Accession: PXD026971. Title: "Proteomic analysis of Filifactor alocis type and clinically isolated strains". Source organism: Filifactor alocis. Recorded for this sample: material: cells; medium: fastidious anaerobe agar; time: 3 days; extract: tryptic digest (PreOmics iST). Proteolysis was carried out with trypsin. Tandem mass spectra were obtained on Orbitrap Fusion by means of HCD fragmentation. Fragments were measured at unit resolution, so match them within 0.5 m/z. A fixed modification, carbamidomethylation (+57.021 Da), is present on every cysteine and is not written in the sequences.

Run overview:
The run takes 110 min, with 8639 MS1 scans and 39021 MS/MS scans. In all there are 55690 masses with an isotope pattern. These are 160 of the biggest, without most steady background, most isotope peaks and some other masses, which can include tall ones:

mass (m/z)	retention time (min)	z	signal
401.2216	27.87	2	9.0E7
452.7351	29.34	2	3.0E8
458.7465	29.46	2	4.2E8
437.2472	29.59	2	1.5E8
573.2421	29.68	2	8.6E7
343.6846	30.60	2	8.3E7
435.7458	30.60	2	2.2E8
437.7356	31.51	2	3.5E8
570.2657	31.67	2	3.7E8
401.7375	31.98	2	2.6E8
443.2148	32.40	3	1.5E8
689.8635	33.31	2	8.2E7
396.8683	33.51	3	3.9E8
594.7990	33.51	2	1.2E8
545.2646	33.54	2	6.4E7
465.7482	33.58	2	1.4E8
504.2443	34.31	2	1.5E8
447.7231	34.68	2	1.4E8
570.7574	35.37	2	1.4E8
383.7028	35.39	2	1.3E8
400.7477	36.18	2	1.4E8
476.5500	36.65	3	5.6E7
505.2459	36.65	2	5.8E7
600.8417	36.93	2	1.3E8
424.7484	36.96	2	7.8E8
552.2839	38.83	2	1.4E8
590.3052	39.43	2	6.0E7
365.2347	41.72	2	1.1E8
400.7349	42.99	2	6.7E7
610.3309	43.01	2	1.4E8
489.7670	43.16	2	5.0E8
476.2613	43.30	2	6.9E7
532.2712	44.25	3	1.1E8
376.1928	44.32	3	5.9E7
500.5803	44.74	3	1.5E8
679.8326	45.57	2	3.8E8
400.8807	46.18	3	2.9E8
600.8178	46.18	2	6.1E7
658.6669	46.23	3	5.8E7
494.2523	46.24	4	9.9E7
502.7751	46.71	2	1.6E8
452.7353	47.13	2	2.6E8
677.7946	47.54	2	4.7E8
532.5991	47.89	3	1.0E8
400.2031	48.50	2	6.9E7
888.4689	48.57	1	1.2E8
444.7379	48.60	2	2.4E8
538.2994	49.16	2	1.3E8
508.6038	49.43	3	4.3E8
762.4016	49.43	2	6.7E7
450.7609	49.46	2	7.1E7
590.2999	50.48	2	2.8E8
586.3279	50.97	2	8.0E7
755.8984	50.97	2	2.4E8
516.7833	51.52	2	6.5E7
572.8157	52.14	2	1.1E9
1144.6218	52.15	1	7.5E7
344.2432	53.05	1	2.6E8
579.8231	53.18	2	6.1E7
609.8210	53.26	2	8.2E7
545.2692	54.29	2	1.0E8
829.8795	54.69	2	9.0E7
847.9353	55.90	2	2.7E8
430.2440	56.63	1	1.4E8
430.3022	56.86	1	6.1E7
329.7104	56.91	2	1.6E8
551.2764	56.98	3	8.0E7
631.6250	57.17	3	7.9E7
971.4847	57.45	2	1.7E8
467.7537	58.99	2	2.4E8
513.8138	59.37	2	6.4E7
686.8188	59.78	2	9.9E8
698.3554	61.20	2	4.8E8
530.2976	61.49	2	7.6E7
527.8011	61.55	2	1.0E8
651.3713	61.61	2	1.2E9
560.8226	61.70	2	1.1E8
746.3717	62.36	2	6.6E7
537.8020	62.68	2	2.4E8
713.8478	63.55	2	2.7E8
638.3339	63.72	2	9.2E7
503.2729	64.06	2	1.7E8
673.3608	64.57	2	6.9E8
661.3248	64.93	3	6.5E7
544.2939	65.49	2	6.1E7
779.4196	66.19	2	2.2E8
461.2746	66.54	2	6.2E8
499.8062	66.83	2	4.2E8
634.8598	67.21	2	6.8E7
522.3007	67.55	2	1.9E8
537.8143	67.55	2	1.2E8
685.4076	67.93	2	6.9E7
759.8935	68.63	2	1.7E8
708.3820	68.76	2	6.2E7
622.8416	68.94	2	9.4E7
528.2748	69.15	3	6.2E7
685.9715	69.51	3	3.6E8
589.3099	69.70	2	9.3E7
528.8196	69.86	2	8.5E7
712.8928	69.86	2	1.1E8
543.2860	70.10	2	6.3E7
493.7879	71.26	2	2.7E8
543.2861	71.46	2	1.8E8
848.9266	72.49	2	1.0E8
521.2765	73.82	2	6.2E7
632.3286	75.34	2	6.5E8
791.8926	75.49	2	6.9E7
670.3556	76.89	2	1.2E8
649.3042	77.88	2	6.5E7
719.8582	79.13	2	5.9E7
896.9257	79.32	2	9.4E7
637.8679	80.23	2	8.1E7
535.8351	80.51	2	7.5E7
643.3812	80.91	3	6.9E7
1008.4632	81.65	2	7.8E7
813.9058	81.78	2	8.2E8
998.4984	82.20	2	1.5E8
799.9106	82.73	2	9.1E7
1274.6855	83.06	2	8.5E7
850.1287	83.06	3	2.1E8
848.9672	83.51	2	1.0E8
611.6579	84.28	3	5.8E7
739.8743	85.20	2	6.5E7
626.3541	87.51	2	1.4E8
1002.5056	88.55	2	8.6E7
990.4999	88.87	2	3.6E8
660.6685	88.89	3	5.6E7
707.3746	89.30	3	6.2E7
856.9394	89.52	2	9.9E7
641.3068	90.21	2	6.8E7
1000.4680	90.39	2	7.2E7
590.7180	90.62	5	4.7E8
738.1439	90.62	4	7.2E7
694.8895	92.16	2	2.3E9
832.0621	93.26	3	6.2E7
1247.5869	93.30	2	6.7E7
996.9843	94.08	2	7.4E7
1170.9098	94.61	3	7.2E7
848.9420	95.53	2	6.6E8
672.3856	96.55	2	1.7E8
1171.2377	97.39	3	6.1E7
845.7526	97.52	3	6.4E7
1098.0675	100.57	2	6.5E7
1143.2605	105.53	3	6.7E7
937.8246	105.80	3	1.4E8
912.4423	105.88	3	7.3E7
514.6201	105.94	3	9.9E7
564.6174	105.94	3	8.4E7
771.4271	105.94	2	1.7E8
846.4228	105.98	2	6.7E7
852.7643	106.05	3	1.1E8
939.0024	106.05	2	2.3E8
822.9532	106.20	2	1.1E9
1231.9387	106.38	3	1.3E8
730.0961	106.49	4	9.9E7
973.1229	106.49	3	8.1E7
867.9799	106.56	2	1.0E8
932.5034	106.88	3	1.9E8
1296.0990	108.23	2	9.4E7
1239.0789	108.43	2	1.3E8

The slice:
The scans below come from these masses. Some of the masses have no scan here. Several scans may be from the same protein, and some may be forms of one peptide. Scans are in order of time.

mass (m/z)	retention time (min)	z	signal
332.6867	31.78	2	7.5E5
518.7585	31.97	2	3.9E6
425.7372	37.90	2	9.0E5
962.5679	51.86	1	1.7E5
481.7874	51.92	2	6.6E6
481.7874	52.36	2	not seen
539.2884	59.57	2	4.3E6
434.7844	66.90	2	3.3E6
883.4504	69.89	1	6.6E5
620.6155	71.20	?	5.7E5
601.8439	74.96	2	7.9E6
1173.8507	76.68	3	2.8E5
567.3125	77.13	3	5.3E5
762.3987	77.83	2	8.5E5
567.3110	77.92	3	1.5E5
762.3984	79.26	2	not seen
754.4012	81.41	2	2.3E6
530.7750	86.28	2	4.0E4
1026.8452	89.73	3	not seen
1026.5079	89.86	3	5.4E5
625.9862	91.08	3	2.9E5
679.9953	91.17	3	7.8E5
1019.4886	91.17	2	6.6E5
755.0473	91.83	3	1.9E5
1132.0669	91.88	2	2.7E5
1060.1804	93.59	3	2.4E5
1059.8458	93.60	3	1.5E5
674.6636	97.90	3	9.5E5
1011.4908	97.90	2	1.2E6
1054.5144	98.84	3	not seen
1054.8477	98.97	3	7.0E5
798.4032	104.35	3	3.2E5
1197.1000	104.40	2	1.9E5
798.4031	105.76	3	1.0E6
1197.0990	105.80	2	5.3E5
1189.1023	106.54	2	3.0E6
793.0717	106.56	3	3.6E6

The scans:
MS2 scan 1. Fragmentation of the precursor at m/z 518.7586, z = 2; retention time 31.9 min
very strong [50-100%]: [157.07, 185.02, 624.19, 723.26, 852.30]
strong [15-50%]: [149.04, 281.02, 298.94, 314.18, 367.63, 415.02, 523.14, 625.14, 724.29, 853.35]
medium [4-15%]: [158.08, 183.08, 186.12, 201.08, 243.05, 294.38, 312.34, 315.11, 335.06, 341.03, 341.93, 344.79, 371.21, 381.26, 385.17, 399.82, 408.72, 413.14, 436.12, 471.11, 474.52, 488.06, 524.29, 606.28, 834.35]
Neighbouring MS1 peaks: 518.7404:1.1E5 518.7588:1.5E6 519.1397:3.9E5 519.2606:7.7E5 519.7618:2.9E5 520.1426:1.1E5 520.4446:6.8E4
Match: ALEVTSTCR [confident]
Peak labels: 157.07: a2, 185.02: b2, 314.18: b3, 335.06: y2, 385.17: a4, 413.14: b4, 436.12: y3, 523.14: y4, 524.29: y4 isotope, 606.28: y5-H2O, 624.19: y5, 625.14: y5 isotope, 723.26: y6, 724.29: y6 isotope, 852.30: y7, 853.35: y7 isotope

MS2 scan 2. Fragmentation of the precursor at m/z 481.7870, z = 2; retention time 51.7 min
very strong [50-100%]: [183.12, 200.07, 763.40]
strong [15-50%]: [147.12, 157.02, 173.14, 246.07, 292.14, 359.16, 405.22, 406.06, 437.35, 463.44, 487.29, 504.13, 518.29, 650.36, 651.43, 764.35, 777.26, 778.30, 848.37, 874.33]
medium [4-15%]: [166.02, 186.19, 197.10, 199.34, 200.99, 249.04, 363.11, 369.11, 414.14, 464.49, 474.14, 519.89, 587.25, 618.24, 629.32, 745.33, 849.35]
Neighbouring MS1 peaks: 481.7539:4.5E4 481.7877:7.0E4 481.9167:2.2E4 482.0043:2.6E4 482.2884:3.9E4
Match: AQIYQLVK [confident]
Peak labels: 147.12: y1, 183.12: b2-NH3, 200.07: b2, 246.07: y2, 359.16: y3, 487.29: y4, 587.25: b5-NH3, 650.36: y5, 651.43: y5 isotope, 763.40: y6, 764.35: y6 isotope

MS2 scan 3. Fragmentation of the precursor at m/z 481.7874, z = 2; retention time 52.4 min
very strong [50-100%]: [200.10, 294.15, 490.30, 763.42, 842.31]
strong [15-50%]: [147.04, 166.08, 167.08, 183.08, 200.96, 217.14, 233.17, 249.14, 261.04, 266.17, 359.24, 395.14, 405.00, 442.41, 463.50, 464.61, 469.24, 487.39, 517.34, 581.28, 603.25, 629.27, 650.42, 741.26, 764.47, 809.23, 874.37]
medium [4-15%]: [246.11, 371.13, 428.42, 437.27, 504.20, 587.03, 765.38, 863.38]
The same precursor as scan 2. The peaks in common include that scan's b2, y1, y2, y3, y4, y5 and y6.
Match: AQIYQLVK [confident]
Peak labels: 147.04: y1, 183.08: b2-NH3, 200.10: b2, 246.11: y2, 359.24: y3, 469.24: y4-H2O, 487.39: y4, 650.42: y5, 763.42: y6, 764.47: y6 isotope

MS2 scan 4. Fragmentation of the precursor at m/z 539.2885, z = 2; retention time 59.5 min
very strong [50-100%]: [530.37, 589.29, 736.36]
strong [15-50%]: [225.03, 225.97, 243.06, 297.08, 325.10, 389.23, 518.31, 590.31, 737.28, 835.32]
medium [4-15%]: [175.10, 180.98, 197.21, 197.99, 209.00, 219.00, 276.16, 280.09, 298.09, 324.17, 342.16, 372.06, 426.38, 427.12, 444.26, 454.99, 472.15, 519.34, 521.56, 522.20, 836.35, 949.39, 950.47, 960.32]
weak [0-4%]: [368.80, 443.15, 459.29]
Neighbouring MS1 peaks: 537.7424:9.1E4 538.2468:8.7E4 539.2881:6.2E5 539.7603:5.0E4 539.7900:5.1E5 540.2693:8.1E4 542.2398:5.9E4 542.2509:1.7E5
Match: QNVFAEITR [confident]
Peak labels: 175.10: y1, 225.03: b2-H2O, 243.06: b2, 276.16: y2, 324.17: b3-H2O, 325.10: b3-NH3, 342.16: b3, 368.80: y6(2+), 389.23: y3, 472.15: b4-NH3, 518.31: y4, 519.34: y4 isotope, 530.37: parent-H2O(2+), 589.29: y5, 590.31: y5 isotope, 736.36: y6, 737.28: y6 isotope, 835.32: y7, 836.35: y7 isotope, 949.39: y8, 950.47: y8 isotope

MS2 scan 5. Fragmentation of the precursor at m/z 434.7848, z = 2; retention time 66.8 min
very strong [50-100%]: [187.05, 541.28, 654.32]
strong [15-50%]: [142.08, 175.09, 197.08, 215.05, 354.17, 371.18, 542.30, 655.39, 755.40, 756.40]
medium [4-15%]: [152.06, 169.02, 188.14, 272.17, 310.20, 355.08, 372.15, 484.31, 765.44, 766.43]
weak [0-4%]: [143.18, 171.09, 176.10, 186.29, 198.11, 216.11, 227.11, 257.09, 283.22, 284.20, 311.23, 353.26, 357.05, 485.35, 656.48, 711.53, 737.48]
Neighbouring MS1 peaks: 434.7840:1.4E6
Match: LTLGLPVR [confident]
Peak labels: 175.09: y1, 187.05: a2, 197.08: b2-H2O, 215.05: b2, 257.09: y2-NH3, 310.20: b3-H2O, 353.26: y3-H2O, 354.17: y3-NH3, 355.08: y3-NH3 isotope, 371.18: y3, 372.15: y3 isotope, 484.31: y4, 485.35: y4 isotope, 541.28: y5, 542.30: y5 isotope, 654.32: y6, 655.39: y6 isotope, 737.48: y7-H2O, 755.40: y7

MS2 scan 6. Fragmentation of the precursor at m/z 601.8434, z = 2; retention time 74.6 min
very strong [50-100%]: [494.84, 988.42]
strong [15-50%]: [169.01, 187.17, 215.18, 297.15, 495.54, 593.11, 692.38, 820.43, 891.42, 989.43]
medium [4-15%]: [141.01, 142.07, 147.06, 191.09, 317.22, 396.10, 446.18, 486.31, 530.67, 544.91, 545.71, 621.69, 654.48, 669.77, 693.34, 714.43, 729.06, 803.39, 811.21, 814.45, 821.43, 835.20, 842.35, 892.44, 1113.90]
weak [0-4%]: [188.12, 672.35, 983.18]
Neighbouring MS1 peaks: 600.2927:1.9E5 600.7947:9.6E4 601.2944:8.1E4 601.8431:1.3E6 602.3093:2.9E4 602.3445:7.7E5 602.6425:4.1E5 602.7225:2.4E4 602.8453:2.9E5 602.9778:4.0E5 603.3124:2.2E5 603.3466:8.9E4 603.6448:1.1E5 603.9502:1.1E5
Match: ITPAQVFEGIK [confident]
Peak labels: 147.06: y1, 187.17: a2, 215.18: b2, 297.15: y5(2+), 317.22: y3, 446.18: y4, 494.84: y9(2+), 692.38: y6, 693.34: y6 isotope, 803.39: y7-NH3, 820.43: y7, 821.43: y7 isotope, 891.42: y8, 892.44: y8 isotope, 988.42: y9, 989.43: y9 isotope

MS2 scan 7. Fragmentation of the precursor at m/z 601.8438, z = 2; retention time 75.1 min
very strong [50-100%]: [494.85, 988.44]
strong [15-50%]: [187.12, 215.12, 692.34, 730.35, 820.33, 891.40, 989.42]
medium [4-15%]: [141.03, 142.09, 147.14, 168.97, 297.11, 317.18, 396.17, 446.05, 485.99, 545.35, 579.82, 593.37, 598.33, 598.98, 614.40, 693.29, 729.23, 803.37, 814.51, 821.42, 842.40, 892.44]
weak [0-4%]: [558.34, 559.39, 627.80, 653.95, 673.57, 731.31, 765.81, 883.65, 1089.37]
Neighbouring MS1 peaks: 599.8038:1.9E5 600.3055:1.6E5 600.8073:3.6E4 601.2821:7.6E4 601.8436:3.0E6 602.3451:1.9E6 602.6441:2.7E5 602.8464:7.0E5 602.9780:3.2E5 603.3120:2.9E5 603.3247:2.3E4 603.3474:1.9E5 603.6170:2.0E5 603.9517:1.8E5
Same precursor as scan 6 and at about the same time. Recurring here: scan 6's y1, y3, y5(2+), y6, y7, y8, y9 and y9(2+).
Match: ITPAQVFEGIK [confident]
Peak labels: 147.14: y1, 187.12: a2, 215.12: b2, 297.11: y5(2+), 317.18: y3, 485.99: y9-H2O(2+), 494.85: y9(2+), 545.35: y10(2+), 692.34: y6, 693.29: y6 isotope, 803.37: y7-NH3, 820.33: y7, 821.42: y7 isotope, 891.40: y8, 892.44: y8 isotope, 988.44: y9, 989.42: y9 isotope, 1089.37: y10

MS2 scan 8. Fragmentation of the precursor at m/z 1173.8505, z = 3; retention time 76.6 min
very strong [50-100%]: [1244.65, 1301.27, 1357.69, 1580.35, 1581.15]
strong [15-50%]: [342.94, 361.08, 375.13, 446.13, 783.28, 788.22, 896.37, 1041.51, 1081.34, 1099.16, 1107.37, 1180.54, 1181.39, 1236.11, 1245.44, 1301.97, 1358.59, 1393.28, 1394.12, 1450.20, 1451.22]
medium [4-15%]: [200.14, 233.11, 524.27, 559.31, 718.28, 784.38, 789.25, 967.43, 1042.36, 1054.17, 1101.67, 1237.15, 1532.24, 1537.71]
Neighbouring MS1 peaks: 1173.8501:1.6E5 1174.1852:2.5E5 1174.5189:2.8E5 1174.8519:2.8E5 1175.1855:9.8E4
Match: EACPYNAIIQYDRPCAEACGVNAIGSDEYGR [confident]
Peak labels: 361.08: b3, 524.27: y4, 718.28: b6-NH3, 783.28: y7, 784.38: y7 isotope, 788.22: b7-H2O, 896.37: y8, 967.43: y9, 1041.51: y19(2+), 1054.17: y28(3+), 1081.34: y10, 1099.16: y20(2+), 1107.37: y29(3+), 1180.54: y11, 1181.39: y11 isotope, 1244.65: y22(2+), 1301.27: y23(2+), 1357.69: y24(2+), 1393.28: y25(2+), 1450.20: y26(2+), 1580.35: y28(2+)

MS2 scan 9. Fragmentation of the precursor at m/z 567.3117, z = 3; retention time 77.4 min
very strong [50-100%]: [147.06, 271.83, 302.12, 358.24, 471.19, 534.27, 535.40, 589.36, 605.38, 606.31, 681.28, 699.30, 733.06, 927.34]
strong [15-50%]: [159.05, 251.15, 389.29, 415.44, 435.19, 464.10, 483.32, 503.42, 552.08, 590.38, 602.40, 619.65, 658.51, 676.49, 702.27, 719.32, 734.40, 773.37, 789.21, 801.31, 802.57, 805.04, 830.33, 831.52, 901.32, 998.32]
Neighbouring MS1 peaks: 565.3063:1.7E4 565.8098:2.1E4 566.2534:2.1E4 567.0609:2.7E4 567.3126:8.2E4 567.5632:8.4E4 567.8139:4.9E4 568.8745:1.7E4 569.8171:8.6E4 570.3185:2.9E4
Match: HIAIVAPAFVSQFGDK [confident]
Peak labels: 147.06: y1, 251.15: b2, 435.19: b4, 464.10: y8(2+), 534.27: b5, 605.38: b6, 681.28: y6, 702.27: b7, 773.37: b8, 927.34: y8, 998.32: y9

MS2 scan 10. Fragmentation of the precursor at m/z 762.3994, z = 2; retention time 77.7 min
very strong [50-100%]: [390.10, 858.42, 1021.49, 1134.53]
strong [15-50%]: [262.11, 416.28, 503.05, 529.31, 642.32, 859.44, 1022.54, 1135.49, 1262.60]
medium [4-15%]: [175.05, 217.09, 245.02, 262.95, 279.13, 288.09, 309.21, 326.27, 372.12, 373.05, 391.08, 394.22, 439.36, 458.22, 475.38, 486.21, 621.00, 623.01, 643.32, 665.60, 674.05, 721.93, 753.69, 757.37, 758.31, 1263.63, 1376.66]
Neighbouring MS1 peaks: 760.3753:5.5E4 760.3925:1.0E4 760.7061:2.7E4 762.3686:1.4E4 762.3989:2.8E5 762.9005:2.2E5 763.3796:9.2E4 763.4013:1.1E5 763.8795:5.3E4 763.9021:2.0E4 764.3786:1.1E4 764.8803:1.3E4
Match: M[Oxidation]NQLYTDIIQIR [confident]
Peak labels: 175.05: y1, 245.02: b2-NH3, 262.11: b2, 288.09: y2, 372.12: b3-H2O, 373.05: b3-NH3, 390.10: b3, 391.08: b3 isotope, 416.28: y3, 486.21: b4-NH3, 503.05: b4, 529.31: y4, 623.01: y10-H2O(2+), 642.32: y5, 643.32: y5 isotope, 757.37: y6, 758.31: y6 isotope, 858.42: y7, 859.44: y7 isotope, 1021.49: y8, 1022.54: y8 isotope, 1134.53: y9, 1135.49: y9 isotope, 1262.60: y10, 1263.63: y10 isotope, 1376.66: y11

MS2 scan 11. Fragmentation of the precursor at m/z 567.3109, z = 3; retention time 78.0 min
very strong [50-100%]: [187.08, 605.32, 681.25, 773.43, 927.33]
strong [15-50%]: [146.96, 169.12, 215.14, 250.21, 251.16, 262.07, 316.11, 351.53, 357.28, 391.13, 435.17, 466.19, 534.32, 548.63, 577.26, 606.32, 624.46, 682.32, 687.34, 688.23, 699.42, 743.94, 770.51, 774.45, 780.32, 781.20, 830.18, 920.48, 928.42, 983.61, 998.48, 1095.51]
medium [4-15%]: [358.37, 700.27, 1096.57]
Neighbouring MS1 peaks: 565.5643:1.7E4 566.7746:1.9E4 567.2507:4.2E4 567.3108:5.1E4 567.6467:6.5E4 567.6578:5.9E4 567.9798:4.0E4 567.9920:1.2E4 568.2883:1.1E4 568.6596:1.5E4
The same precursor as scan 9. Shared peaks include scan 9's b4, b5, b6, b8, y1, y6, y8 and y9.
Match: HIAIVAPAFVSQFGDK [confident]
Peak labels: 146.96: y1, 251.16: b2, 262.07: y2, 435.17: b4, 466.19: y4, 534.32: b5, 548.63: y10(2+), 577.26: y5-NH3 or a6, 605.32: b6, 606.32: b6 isotope, 624.46: y12-H2O(2+), 681.25: y6, 682.32: y6 isotope, 773.43: b8, 774.45: b8 isotope, 780.32: y7, 781.20: y7 isotope, 920.48: b9, 927.33: y8, 928.42: y8 isotope, 998.48: y9, 1095.51: y10, 1096.57: y10 isotope

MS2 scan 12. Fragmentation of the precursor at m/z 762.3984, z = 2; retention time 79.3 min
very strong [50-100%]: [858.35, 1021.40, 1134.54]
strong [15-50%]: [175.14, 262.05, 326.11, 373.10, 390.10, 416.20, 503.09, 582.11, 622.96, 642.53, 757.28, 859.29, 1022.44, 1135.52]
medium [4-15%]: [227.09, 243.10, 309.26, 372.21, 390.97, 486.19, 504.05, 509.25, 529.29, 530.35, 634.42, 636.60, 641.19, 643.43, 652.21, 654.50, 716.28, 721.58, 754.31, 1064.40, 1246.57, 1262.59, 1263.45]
The same precursor as scan 10, but 2 min later. The peaks in common include scan 10's y3, y4, y5, y6, y7, y8, y9 and y10.
Match: M[Oxidation]NQLYTDIIQIR [confident]
Peak labels: 175.14: y1, 262.05: b2, 372.21: b3-H2O, 373.10: b3-NH3, 390.10: b3, 390.97: b3 isotope, 416.20: y3, 486.19: b4-NH3, 503.09: b4, 529.29: y4, 622.96: y10-H2O(2+), 642.53: y5, 643.43: y5 isotope, 757.28: y6, 858.35: y7, 859.29: y7 isotope, 1021.40: y8, 1022.44: y8 isotope, 1134.54: y9, 1135.52: y9 isotope, 1262.59: y10, 1263.45: y10 isotope

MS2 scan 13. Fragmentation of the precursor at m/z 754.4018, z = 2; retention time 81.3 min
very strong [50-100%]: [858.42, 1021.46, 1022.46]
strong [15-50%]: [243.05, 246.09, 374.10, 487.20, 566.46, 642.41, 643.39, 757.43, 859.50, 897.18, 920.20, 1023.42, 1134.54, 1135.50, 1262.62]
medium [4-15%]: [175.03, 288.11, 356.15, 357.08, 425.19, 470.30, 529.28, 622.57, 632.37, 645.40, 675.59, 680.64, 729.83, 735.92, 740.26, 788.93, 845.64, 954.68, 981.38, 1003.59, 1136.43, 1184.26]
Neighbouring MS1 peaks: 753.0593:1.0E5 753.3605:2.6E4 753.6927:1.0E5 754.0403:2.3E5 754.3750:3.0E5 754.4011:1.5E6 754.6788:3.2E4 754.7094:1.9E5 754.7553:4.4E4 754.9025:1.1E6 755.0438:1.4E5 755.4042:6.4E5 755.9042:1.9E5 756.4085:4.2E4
Relative to scan 12, this peptide measures about 15.99 Da lighter. Shared peaks include scan 12's y1, y4, y5, y6, y7, y8, y9 and y10. Moved by the same mass: scan 12's b2 to 246.09, b3 to 374.10, b4 to 487.20.
Match: MNQLYTDIIQIR [confident]
Peak labels: 175.03: y1, 246.09: b2, 288.11: y2, 356.15: b3-H2O, 374.10: b3, 470.30: b4-NH3, 487.20: b4, 529.28: y4, 642.41: y5, 757.43: y6, 858.42: y7, 859.50: y7 isotope, 1003.59: y8-H2O, 1021.46: y8, 1022.46: y8 isotope, 1134.54: y9, 1135.50: y9 isotope, 1262.62: y10

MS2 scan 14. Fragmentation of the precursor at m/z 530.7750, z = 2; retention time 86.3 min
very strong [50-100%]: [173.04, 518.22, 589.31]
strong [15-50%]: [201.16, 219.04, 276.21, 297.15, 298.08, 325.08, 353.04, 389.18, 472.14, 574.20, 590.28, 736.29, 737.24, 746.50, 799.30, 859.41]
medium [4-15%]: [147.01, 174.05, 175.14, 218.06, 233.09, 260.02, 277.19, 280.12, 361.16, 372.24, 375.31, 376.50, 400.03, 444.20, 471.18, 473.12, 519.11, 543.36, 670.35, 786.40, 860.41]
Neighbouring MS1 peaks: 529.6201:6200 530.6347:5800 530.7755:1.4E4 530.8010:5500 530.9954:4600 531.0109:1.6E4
Against scan 4, the neutral mass is about 17.03 Da lighter. The peaks in common include that scan's y1, y2, y3, y4, y5 and y6. Shifted by that mass: that scan's b3 to 325.08.
Match: [Gln->pyro-Glu]-QNVFAEITR [confident]
Peak labels: 175.14: y1, 276.21: y2, 297.15: a3, 325.08: b3, 389.18: y3, 444.20: a4, 472.14: b4, 518.22: y4, 519.11: y4 isotope, 589.31: y5, 590.28: y5 isotope, 736.29: y6, 737.24: y6 isotope

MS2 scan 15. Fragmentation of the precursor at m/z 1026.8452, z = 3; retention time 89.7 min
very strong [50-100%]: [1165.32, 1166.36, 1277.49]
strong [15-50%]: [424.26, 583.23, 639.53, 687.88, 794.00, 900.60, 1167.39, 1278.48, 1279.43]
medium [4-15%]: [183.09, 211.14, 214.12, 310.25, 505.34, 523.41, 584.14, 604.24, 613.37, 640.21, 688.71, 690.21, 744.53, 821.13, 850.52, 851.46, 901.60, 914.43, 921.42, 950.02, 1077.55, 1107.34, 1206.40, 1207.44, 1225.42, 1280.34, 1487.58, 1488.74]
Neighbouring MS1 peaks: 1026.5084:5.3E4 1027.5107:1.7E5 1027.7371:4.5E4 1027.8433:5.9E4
Match: AIDETERVYEAPLVNVIPFACNACPTK at M+1 [probable]
Peak labels: 505.34: y4, 583.23: y10(2+), 604.24: b10(2+), 640.21: y11(2+), 687.88: b12(2+), 690.21: y6, 744.53: b13(2+), 794.00: b14(2+), 900.60: b16(2+), 914.43: b8, 921.42: y8, 1077.55: b9, 1165.32: y10, 1166.36: y10 isotope, 1206.40: b10, 1207.44: b10 isotope, 1277.49: b11, 1487.58: b13, 1488.74: b13 isotope

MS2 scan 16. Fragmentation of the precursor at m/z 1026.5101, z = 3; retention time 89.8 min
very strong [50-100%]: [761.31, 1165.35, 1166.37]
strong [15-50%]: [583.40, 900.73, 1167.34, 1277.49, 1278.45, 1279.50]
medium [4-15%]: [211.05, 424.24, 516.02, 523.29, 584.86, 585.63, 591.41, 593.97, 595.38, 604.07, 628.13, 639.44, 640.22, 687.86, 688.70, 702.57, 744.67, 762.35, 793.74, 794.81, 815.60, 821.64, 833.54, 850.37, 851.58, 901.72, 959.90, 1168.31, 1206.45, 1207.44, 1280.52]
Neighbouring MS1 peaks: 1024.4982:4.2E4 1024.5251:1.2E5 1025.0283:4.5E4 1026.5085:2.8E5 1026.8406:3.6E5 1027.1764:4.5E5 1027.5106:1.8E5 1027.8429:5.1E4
Match: AIDETERVYEAPLVNVIPFACNACPTK [probable]
Peak labels: 583.40: y10(2+), 604.07: b10(2+), 639.44: b11(2+), 640.22: y11(2+), 687.86: b12(2+), 744.67: b13(2+), 793.74: b14(2+), 850.37: y7, 900.73: y16(2+) or b16(2+), 1165.35: y10, 1166.37: y10 isotope, 1206.45: b10, 1277.49: b11, 1278.45: y11, 1279.50: y11 isotope

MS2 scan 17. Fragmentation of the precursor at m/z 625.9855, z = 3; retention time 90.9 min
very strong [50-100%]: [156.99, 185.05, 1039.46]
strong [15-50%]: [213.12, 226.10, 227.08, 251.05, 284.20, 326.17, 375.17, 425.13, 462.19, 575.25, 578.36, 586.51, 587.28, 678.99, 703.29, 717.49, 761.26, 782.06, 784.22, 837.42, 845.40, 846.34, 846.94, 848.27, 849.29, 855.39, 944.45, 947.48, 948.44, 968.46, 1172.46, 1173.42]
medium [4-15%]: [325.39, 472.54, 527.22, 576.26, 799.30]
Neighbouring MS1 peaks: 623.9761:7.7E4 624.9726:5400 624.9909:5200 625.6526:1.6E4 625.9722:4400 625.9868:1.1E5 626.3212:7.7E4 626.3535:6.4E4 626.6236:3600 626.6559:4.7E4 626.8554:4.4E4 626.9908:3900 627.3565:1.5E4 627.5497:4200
Match: MFPEVVPQVSDALSPMK at M+1 [confident]
Peak labels: 251.05: a2, 375.17: y3, 425.13: y8(2+), 462.19: y4, 575.25: y5, 703.29: b6, 761.26: y7, 799.30: b15(2+) or y15(2+), 848.27: y8, 849.29: y8 isotope, 947.48: y9, 948.44: y9 isotope, 1172.46: y11, 1173.42: y11 isotope

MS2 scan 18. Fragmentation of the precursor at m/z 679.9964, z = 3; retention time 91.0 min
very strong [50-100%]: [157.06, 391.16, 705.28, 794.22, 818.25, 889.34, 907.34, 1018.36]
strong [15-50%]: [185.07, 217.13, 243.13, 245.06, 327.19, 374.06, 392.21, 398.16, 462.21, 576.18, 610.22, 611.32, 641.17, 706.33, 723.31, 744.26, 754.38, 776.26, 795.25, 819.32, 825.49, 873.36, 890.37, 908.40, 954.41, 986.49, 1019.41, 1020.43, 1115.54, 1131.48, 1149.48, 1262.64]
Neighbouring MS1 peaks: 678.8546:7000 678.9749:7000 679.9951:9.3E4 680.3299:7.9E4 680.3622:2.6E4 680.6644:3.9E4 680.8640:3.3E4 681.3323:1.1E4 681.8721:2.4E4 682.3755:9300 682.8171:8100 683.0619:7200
Match: IAYSDEDLIEALENAPM[Oxidation]K [confident]
Peak labels: 157.06: a2, 185.07: b2, 374.06: y3-NH3, 391.16: y3, 392.21: y3 isotope, 462.21: y4, 576.18: y5, 705.28: y6, 706.33: y6 isotope, 723.31: b13-H2O(2+) or b13-NH3(2+), 776.26: b7-H2O, 794.22: b7, 795.25: b7 isotope, 818.25: y7, 819.32: y7 isotope, 873.36: b16(2+), 889.34: y8, 890.37: y8 isotope, 907.34: b8, 908.40: b8 isotope, 954.41: y17-NH3(2+) or y17-H2O(2+), 1018.36: y9, 1019.41: y9 isotope, 1131.48: y10, 1149.48: b10

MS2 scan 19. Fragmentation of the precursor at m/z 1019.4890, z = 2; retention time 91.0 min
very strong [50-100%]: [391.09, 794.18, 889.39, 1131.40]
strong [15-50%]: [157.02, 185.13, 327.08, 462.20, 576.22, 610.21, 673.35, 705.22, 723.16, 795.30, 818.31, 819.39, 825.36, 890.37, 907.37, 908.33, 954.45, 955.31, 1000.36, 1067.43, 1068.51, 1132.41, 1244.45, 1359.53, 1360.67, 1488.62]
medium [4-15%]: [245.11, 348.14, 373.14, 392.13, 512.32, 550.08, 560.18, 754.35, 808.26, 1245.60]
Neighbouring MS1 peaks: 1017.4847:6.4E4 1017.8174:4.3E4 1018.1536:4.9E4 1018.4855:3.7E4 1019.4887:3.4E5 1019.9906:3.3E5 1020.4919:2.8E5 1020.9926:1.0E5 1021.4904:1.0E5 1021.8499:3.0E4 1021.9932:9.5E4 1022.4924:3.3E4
The same neutral mass as scan 18, in a different charge state and at about the same time. The peaks in common include scan 18's b8, y3, y4, y5, y6, y7, y8 and y10.
Match: IAYSDEDLIEALENAPM[Oxidation]K [confident]
Peak labels: 157.02: a2, 185.13: b2, 348.14: b3, 373.14: y3-H2O, 391.09: y3, 392.13: y3 isotope, 462.20: y4, 550.08: b5, 576.22: y5, 705.22: y6, 794.18: b7, 795.30: b7 isotope, 818.31: y7, 819.39: y7 isotope, 889.39: y8, 890.37: y8 isotope, 907.37: b8, 908.33: b8 isotope, 1000.36: y9-H2O, 1131.40: y10, 1132.41: y10 isotope, 1244.45: y11, 1245.60: y11 isotope, 1359.53: y12, 1360.67: y12 isotope, 1488.62: y13

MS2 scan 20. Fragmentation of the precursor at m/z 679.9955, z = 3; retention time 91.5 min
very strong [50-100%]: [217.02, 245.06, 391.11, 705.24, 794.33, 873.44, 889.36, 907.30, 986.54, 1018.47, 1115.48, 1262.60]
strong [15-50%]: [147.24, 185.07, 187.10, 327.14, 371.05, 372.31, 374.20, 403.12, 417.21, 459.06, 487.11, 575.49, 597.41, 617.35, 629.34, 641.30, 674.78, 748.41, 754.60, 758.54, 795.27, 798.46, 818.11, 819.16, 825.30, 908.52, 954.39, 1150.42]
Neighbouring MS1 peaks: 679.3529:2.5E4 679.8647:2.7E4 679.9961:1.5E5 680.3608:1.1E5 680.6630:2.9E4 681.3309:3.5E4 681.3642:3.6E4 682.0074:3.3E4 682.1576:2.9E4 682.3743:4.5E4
Same neutral mass as scan 19, in a different charge state and at about the same time. Recurring here: scan 19's b2, b7, b8, y3, y6 and y8.
Match: IAYSDEDLIEALENAPM[Oxidation]K [confident]
Peak labels: 147.24: y1, 185.07: b2, 391.11: y3, 417.21: b4-H2O, 575.49: b10(2+), 705.24: y6, 794.33: b7, 795.27: b7 isotope, 889.36: y8, 907.30: b8, 954.39: y17-NH3(2+) or y17-H2O(2+), 1018.47: y9

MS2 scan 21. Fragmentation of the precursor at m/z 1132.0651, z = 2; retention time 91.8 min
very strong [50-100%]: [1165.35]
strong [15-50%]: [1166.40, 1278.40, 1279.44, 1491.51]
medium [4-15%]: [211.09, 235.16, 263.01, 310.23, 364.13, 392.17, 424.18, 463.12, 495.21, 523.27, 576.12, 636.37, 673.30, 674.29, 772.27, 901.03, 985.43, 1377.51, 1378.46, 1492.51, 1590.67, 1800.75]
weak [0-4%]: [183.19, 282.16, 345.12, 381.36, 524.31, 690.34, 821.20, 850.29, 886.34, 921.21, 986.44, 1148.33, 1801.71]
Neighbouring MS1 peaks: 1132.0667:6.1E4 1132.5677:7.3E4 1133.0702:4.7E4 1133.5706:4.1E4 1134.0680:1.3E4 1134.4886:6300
Relative to scan 16, the neutral mass is about 814.39 Da lighter. Recurring here: scan 16's y7, y10 and y11. Shifted by that mass: scan 16's b10 to 392.17 (b3 here), b11 to 463.12 (b4 here).
Match: VYEAPLVNVIPFACNACPTK [confident]
Peak labels: 235.16: a2, 263.01: b2, 345.12: y3, 364.13: a3, 392.17: b3, 463.12: b4, 576.12: y5, 673.30: b6, 690.34: y6, 772.27: b7, 850.29: y7, 886.34: b8, 901.03: y16(2+), 921.21: y8, 985.43: b9, 986.44: b9 isotope, 1148.33: y10-NH3, 1165.35: y10, 1166.40: y10 isotope, 1278.40: y11, 1279.44: y11 isotope, 1377.51: y12, 1378.46: y12 isotope, 1491.51: y13, 1492.51: y13 isotope, 1590.67: y14, 1800.75: y16, 1801.71: y16 isotope

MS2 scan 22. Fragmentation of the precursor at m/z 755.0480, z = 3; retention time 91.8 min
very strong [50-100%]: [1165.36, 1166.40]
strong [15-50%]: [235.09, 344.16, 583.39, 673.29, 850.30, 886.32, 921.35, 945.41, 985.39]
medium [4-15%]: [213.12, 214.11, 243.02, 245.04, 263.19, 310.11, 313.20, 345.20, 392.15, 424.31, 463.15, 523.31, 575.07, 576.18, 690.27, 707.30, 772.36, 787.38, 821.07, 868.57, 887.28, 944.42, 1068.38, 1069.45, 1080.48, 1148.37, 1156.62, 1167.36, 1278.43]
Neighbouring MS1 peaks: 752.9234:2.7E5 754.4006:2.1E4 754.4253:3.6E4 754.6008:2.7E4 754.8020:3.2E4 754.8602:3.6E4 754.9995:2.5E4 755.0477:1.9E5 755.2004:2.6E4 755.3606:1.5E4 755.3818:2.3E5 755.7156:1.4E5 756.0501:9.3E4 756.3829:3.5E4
The same neutral mass as scan 21, at another charge and at about the same time. Shared peaks include scan 21's b8, b9, y3, y6, y7, y8, y10 and y11.
Match: VYEAPLVNVIPFACNACPTK [confident]
Peak labels: 235.09: a2, 245.04: b2-H2O, 263.19: b2, 345.20: y3, 392.15: b3, 463.15: b4, 583.39: y10(2+), 673.29: b6, 690.27: y6, 707.30: b13(2+), 772.36: b7, 850.30: y7, 886.32: b8, 887.28: b8 isotope, 921.35: y8, 985.39: b9, 1068.38: y9, 1069.45: y9 isotope, 1080.48: b10-H2O, 1165.36: y10, 1166.40: y10 isotope, 1278.43: y11

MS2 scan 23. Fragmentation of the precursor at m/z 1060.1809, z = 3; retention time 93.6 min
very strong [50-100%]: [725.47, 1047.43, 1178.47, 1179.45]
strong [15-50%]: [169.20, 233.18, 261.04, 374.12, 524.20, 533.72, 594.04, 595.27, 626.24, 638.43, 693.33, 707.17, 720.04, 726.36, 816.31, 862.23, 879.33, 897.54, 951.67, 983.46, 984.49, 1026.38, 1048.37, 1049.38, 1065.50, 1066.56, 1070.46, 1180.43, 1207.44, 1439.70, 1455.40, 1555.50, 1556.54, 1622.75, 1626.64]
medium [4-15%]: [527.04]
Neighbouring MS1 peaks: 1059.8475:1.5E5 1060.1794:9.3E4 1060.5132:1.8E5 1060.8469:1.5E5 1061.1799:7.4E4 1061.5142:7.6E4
Match: EFLHVVPNELPYLATSCCPAWVSM[Oxidation]VNK at M+1 [probable]
Peak labels: 261.04: y2, 524.20: y9(2+) or b9-H2O(2+), 527.04: b4, 533.72: b9(2+), 594.04: y5, 626.24: b5, 638.43: b11(2+), 693.33: y6, 707.17: b6-H2O, 720.04: b12(2+), 725.47: b6, 726.36: b6 isotope, 862.23: b15(2+) or y7-NH3, 879.33: y7, 951.67: y16(2+), 1047.43: y9, 1048.37: y9 isotope, 1065.50: b9, 1066.56: b9 isotope, 1178.47: b10 or y20(2+), 1207.44: y10, 1555.50: y13, 1556.54: y13 isotope, 1622.75: b14, 1626.64: y14

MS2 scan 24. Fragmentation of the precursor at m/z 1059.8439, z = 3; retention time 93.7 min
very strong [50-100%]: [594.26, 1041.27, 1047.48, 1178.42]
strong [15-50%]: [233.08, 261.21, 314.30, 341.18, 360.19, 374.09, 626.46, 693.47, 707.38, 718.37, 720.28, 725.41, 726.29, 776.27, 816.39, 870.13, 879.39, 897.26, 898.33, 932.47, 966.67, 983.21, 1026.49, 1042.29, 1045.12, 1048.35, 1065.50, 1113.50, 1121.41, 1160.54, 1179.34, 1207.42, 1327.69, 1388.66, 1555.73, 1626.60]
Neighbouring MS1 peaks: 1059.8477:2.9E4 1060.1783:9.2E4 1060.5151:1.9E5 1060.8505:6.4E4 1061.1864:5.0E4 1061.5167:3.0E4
Match: EFLHVVPNELPYLATSCCPAWVSM[Oxidation]VNK [confident]
Peak labels: 261.21: y2, 360.19: y3, 594.26: y5, 626.46: b5, 693.47: y6, 707.38: b6-H2O, 720.28: b12(2+), 725.41: b6, 726.29: b6 isotope, 776.27: b13(2+), 870.13: y15(2+), 879.39: y7, 932.47: y8-H2O, 1047.48: y9, 1048.35: y9 isotope, 1065.50: b9, 1121.41: y19(2+), 1160.54: b10-H2O, 1178.42: y20(2+), 1207.42: y10, 1555.73: y13, 1626.60: y14

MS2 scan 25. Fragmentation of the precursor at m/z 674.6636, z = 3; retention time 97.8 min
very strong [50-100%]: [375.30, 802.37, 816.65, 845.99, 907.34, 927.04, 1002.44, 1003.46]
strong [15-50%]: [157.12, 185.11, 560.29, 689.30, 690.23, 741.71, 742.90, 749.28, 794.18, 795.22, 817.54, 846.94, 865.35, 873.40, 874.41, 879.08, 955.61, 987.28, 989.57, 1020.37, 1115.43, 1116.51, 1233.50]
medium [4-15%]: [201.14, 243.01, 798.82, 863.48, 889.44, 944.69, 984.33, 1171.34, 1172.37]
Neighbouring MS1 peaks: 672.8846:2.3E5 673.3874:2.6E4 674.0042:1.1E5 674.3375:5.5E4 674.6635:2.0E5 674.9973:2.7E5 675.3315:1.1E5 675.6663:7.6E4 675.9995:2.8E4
Compared with scan 19, the neutral mass is about 15.99 Da lighter. Recurring here: that scan's b2 and b8. Shifted by that mass: scan 19's y3 to 375.30, y5 to 560.29, y6 to 689.30, y7 to 802.37, y8 to 873.40.
Match: IAYSDEDLIEALENAPMK [confident]
Peak labels: 157.12: a2, 185.11: b2, 375.30: y3, 560.29: y5, 689.30: y6, 690.23: y6 isotope, 794.18: y14(2+) or b7, 802.37: y7, 873.40: y8, 889.44: b8-H2O, 907.34: b8, 1002.44: y9, 1003.46: y9 isotope, 1020.37: b9, 1115.43: y10

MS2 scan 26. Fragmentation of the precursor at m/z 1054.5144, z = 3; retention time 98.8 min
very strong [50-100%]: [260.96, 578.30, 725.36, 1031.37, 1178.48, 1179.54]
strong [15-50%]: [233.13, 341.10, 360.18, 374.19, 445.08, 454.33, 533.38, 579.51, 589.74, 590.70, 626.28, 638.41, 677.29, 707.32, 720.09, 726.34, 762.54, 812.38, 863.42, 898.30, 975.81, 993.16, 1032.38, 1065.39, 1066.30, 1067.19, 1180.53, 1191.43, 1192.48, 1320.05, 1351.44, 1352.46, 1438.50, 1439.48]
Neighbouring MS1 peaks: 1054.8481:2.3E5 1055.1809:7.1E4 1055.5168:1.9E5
Relative to scan 24, the neutral mass is about 15.99 Da lighter. Recurring here: scan 24's b5, b6, b9, y2 and y3. Shifted by that mass: that scan's y5 to 578.30, y6 to 677.29, y7 to 863.42, y9 to 1031.37, y10 to 1191.43.
Match: EFLHVVPNELPYLATSCCPAWVSMVNK [confident]
Peak labels: 260.96: y2, 360.18: y3, 533.38: b9(2+), 578.30: y5, 589.74: b10(2+), 626.28: b5, 638.41: b11(2+), 677.29: y6, 707.32: b6-H2O, 720.09: b12(2+) or y12(2+), 725.36: b6, 726.34: b6 isotope, 812.38: b14(2+), 863.42: y7, 1031.37: y9, 1032.38: y9 isotope, 1065.39: b9, 1066.30: b9 isotope, 1178.48: b10, 1179.54: b10 isotope, 1191.43: y10, 1351.44: y11, 1352.46: y11 isotope, 1438.50: y12, 1439.48: y12 isotope

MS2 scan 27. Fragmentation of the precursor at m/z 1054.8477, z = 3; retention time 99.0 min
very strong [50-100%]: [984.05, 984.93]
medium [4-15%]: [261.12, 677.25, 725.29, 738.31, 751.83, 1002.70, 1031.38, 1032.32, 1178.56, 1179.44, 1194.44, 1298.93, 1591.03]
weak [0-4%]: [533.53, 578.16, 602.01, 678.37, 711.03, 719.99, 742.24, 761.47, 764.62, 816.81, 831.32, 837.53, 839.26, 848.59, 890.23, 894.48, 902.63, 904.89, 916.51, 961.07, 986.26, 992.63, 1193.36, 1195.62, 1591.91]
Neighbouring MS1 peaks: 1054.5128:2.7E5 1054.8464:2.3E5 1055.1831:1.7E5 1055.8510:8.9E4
Match: EFLHVVPNELPYLATSCCPAWVSMVNK at M+1 [probable]
Peak labels: 261.12: y2, 578.16: y5, 677.25: y6, 725.29: b6, 992.63: y17(2+), 1031.38: y9, 1032.32: y9 isotope, 1178.56: b10, 1179.44: b10 isotope

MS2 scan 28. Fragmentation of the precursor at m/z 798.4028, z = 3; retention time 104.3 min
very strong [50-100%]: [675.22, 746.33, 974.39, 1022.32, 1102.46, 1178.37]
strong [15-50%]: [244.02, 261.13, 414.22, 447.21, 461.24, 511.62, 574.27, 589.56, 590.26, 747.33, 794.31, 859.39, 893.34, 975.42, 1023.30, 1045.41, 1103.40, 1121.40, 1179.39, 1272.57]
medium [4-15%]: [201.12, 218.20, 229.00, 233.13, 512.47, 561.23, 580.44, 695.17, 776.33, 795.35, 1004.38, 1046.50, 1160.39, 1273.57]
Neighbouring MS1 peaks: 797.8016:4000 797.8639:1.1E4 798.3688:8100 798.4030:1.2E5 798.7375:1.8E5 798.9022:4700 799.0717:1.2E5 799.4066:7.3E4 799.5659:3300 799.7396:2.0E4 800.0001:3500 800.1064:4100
Match: M[Oxidation]LGFDDVVEVGLGADIATINEAK [confident]
Peak labels: 218.20: y2, 233.13: b4(2+) or a2, 261.13: b2, 447.21: b8(2+) or b4-H2O, 461.24: y4, 511.62: b9(2+), 561.23: b10(2+), 574.27: y5, 589.56: b11(2+), 675.22: y6, 695.17: b6, 746.33: y7, 747.33: y7 isotope, 794.31: b7, 795.35: b7 isotope, 859.39: y8, 893.34: b8, 974.39: y9, 975.42: y9 isotope, 1004.38: b9-H2O, 1022.32: b9, 1023.30: b9 isotope, 1045.41: y10, 1046.50: y10 isotope, 1102.46: y11, 1103.40: y11 isotope, 1121.40: b10, 1160.39: b11-H2O, 1178.37: b11, 1179.39: b11 isotope, 1272.57: y13, 1273.57: y13 isotope

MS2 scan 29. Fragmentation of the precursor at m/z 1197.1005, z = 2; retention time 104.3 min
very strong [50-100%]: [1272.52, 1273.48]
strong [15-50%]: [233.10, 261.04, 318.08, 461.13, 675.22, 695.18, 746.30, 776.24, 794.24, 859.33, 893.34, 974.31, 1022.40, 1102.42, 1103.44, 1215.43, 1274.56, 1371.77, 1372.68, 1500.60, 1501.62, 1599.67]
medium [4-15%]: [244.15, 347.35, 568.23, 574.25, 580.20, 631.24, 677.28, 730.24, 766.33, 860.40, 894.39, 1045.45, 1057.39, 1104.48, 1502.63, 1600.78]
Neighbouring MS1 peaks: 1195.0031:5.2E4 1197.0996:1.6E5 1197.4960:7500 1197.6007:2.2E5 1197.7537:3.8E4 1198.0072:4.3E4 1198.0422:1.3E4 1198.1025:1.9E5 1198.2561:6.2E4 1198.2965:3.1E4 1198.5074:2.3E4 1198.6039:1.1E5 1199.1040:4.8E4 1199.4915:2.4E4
The same neutral mass as scan 28, in a different charge state and at about the same time. Shared peaks include scan 28's y5, y6, y7, y8, y9, y10, y11 and y13.
Match: M[Oxidation]LGFDDVVEVGLGADIATINEAK [confident]
Peak labels: 233.10: a2, 261.04: b2, 318.08: b3, 461.13: y4, 574.25: y5, 580.20: b5, 675.22: y6, 677.28: b6-H2O or y14-H2O(2+), 695.18: b6, 746.30: y7, 766.33: a7, 776.24: b7-H2O, 794.24: b7, 859.33: y8, 860.40: y8 isotope, 893.34: b8, 894.39: b8 isotope, 974.31: y9, 1022.40: b9, 1045.45: y10, 1102.42: y11, 1103.44: y11 isotope, 1215.43: y12, 1272.52: y13, 1273.48: y13 isotope, 1371.77: y14, 1372.68: y14 isotope, 1500.60: y15, 1501.62: y15 isotope, 1599.67: y16, 1600.78: y16 isotope

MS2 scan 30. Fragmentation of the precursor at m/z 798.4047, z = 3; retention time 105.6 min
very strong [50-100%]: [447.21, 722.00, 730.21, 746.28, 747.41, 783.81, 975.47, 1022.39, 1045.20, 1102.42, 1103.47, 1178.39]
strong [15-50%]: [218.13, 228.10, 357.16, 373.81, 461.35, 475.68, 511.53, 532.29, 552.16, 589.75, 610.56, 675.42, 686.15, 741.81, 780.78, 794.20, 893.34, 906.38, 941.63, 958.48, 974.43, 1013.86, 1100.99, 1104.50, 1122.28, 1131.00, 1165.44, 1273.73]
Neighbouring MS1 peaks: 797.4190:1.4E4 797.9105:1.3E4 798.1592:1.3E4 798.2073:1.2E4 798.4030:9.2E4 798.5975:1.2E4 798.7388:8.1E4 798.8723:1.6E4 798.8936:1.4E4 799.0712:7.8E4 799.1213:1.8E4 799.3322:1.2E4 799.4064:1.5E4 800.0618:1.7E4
The same precursor as scan 28. The peaks in common include scan 28's b11, b11(2+), y2, y4, y6, y7, y9 and y11.
Match: M[Oxidation]LGFDDVVEVGLGADIATINEAK [confident]
Peak labels: 218.13: y2, 373.81: y7(2+), 461.35: y4, 589.75: b11(2+), 675.42: y6, 686.15: y14(2+), 746.28: y7, 794.20: b7, 893.34: b8, 974.43: y9, 1022.39: b9, 1102.42: y11, 1103.47: b10-H2O, 1104.50: b10-H2O isotope, 1178.39: b11

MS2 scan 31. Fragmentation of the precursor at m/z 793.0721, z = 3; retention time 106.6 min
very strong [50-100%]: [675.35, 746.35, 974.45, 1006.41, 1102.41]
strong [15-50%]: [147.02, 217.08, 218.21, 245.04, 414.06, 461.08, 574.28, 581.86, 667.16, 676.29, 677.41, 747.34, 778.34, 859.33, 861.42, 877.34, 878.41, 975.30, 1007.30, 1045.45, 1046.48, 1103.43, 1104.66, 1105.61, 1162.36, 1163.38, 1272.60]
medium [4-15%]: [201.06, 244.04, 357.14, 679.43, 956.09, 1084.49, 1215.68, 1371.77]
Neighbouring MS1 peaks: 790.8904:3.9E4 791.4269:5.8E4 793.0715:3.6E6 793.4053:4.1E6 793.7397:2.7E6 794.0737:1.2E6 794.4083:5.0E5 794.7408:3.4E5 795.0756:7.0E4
Compared with scan 29, the neutral mass is about 15.99 Da lighter. The peaks in common include that scan's y7, y8, y9, y10, y11, y12, y13 and y14. Shifted by that mass: scan 29's b2 to 245.04, b7 to 778.34, b8 to 877.34, b9 to 1006.41.
Match: MLGFDDVVEVGLGADIATINEAK [confident]
Peak labels: 147.02: y1, 201.06: y2-NH3, 217.08: a2, 245.04: b2, 461.08: y4, 574.28: y5, 581.86: b11(2+), 667.16: b13(2+), 675.35: y6, 676.29: y6 isotope, 677.41: y14-H2O(2+), 746.35: y7, 747.34: y7 isotope, 778.34: b7, 859.33: y8, 877.34: b8, 878.41: b8 isotope, 956.09: y19-H2O(2+), 974.45: y9, 975.30: y9 isotope, 1006.41: b9, 1007.30: b9 isotope, 1045.45: y10, 1046.48: y10 isotope, 1084.49: y11-H2O, 1102.41: y11, 1103.43: y11 isotope, 1162.36: b11, 1163.38: b11 isotope, 1215.68: y12, 1272.60: y13, 1371.77: y14

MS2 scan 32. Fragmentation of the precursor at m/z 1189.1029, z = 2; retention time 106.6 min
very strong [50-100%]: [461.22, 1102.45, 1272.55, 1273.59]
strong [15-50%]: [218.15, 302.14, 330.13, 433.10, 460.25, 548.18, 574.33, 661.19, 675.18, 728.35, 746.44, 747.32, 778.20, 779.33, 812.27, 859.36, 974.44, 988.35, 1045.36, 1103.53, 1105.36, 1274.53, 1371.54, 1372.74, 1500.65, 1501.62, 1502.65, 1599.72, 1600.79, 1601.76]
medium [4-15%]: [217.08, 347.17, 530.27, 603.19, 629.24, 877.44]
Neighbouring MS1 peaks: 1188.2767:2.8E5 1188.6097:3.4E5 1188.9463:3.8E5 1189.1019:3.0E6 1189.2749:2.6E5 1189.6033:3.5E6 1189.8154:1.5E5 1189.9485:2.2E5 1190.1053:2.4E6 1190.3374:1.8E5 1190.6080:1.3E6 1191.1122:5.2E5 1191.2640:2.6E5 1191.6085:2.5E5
The same neutral mass as scan 31, in a different charge state and at about the same time. Shared peaks include that scan's y6, y7, y8, y9, y10, y11, y13 and y14.
Match: MLGFDDVVEVGLGADIATINEAK [confident]
Peak labels: 217.08: a2, 218.15: y2, 302.14: b3, 330.13: y3-NH3, 347.17: y3, 461.22: y4, 574.33: y5, 661.19: b6-H2O, 675.18: y6, 728.35: y7-H2O, 746.44: y7, 778.20: b7, 779.33: b7 isotope, 859.36: y8, 877.44: b8, 974.44: y9, 988.35: b9-H2O, 1045.36: y10, 1102.45: y11, 1103.53: y11 isotope, 1105.36: b10, 1272.55: y13, 1273.59: y13 isotope, 1371.54: y14, 1372.74: y14 isotope, 1500.65: y15, 1501.62: y15 isotope, 1599.72: y16, 1600.79: y16 isotope

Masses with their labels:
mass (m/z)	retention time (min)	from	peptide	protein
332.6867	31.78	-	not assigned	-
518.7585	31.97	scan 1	ALEVTSTCR	4Fe-4S binding domain protein (D6GSP3)
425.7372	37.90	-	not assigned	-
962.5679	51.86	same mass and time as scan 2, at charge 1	AQIYQLVK	4Fe-4S binding domain protein (D6GSP3)
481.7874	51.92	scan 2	AQIYQLVK	4Fe-4S binding domain protein (D6GSP3)
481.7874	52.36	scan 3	AQIYQLVK	4Fe-4S binding domain protein (D6GSP3)
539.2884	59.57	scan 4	QNVFAEITR	4Fe-4S binding domain protein (D6GSP3)
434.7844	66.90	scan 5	LTLGLPVR	4Fe-4S binding domain protein (D6GSP3)
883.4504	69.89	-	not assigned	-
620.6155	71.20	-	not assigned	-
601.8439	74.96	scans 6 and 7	ITPAQVFEGIK	4Fe-4S binding domain protein (D6GSP3)
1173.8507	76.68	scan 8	EACPYNAIIQYDRPCAEACGVNAIGSDEYGR	4Fe-4S binding domain protein (D6GSP3)
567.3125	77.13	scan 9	HIAIVAPAFVSQFGDK	4Fe-4S binding domain protein (D6GSP3)
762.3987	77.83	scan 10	M[Oxidation]NQLYTDIIQIR	4Fe-4S binding domain protein (D6GSP3)
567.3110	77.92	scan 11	HIAIVAPAFVSQFGDK	4Fe-4S binding domain protein (D6GSP3)
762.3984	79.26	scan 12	M[Oxidation]NQLYTDIIQIR	4Fe-4S binding domain protein (D6GSP3)
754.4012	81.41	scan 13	MNQLYTDIIQIR	4Fe-4S binding domain protein (D6GSP3)
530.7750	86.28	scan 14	[Gln->pyro-Glu]-QNVFAEITR	4Fe-4S binding domain protein (D6GSP3)
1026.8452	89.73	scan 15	AIDETERVYEAPLVNVIPFACNACPTK at M+1	4Fe-4S binding domain protein (D6GSP3)
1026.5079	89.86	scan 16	AIDETERVYEAPLVNVIPFACNACPTK	4Fe-4S binding domain protein (D6GSP3)
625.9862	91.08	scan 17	MFPEVVPQVSDALSPMK at M+1	4Fe-4S binding domain protein (D6GSP3)
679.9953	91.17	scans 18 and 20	IAYSDEDLIEALENAPM[Oxidation]K	4Fe-4S binding domain protein (D6GSP3)
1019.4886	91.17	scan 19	IAYSDEDLIEALENAPM[Oxidation]K	4Fe-4S binding domain protein (D6GSP3)
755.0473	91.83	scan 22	VYEAPLVNVIPFACNACPTK	4Fe-4S binding domain protein (D6GSP3)
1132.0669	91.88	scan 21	VYEAPLVNVIPFACNACPTK	4Fe-4S binding domain protein (D6GSP3)
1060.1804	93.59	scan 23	EFLHVVPNELPYLATSCCPAWVSM[Oxidation]VNK at M+1	4Fe-4S binding domain protein (D6GSP3)
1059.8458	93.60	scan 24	EFLHVVPNELPYLATSCCPAWVSM[Oxidation]VNK	4Fe-4S binding domain protein (D6GSP3)
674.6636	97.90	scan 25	IAYSDEDLIEALENAPMK	4Fe-4S binding domain protein (D6GSP3)
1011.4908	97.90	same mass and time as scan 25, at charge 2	IAYSDEDLIEALENAPMK	4Fe-4S binding domain protein (D6GSP3)
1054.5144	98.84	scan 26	EFLHVVPNELPYLATSCCPAWVSMVNK	4Fe-4S binding domain protein (D6GSP3)
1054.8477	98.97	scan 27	EFLHVVPNELPYLATSCCPAWVSMVNK at M+1	4Fe-4S binding domain protein (D6GSP3)
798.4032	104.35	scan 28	M[Oxidation]LGFDDVVEVGLGADIATINEAK	4Fe-4S binding domain protein (D6GSP3)
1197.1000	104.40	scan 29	M[Oxidation]LGFDDVVEVGLGADIATINEAK	4Fe-4S binding domain protein (D6GSP3)
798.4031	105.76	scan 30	M[Oxidation]LGFDDVVEVGLGADIATINEAK	4Fe-4S binding domain protein (D6GSP3)
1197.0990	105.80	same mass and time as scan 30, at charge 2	M[Oxidation]LGFDDVVEVGLGADIATINEAK	4Fe-4S binding domain protein (D6GSP3)
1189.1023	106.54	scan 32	MLGFDDVVEVGLGADIATINEAK	4Fe-4S binding domain protein (D6GSP3)
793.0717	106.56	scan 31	MLGFDDVVEVGLGADIATINEAK	4Fe-4S binding domain protein (D6GSP3)

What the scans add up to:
- Scans 1, 2, 3, 4, 5, 6, 7, 8, 9, 10, 11, 12, 13, 14, 15, 16, 17, 18, 19, 20, 21, 22, 23, 24, 25, 26, 27, 28, 29, 30, 31 and 32: 14 peptides of 4Fe-4S binding domain protein (HMPREF0389_01130, D6GSP3). These scans cover residues 1-39, 65-72, 86-121, 159-189, 216-223 and 232-325 of its 498 residues.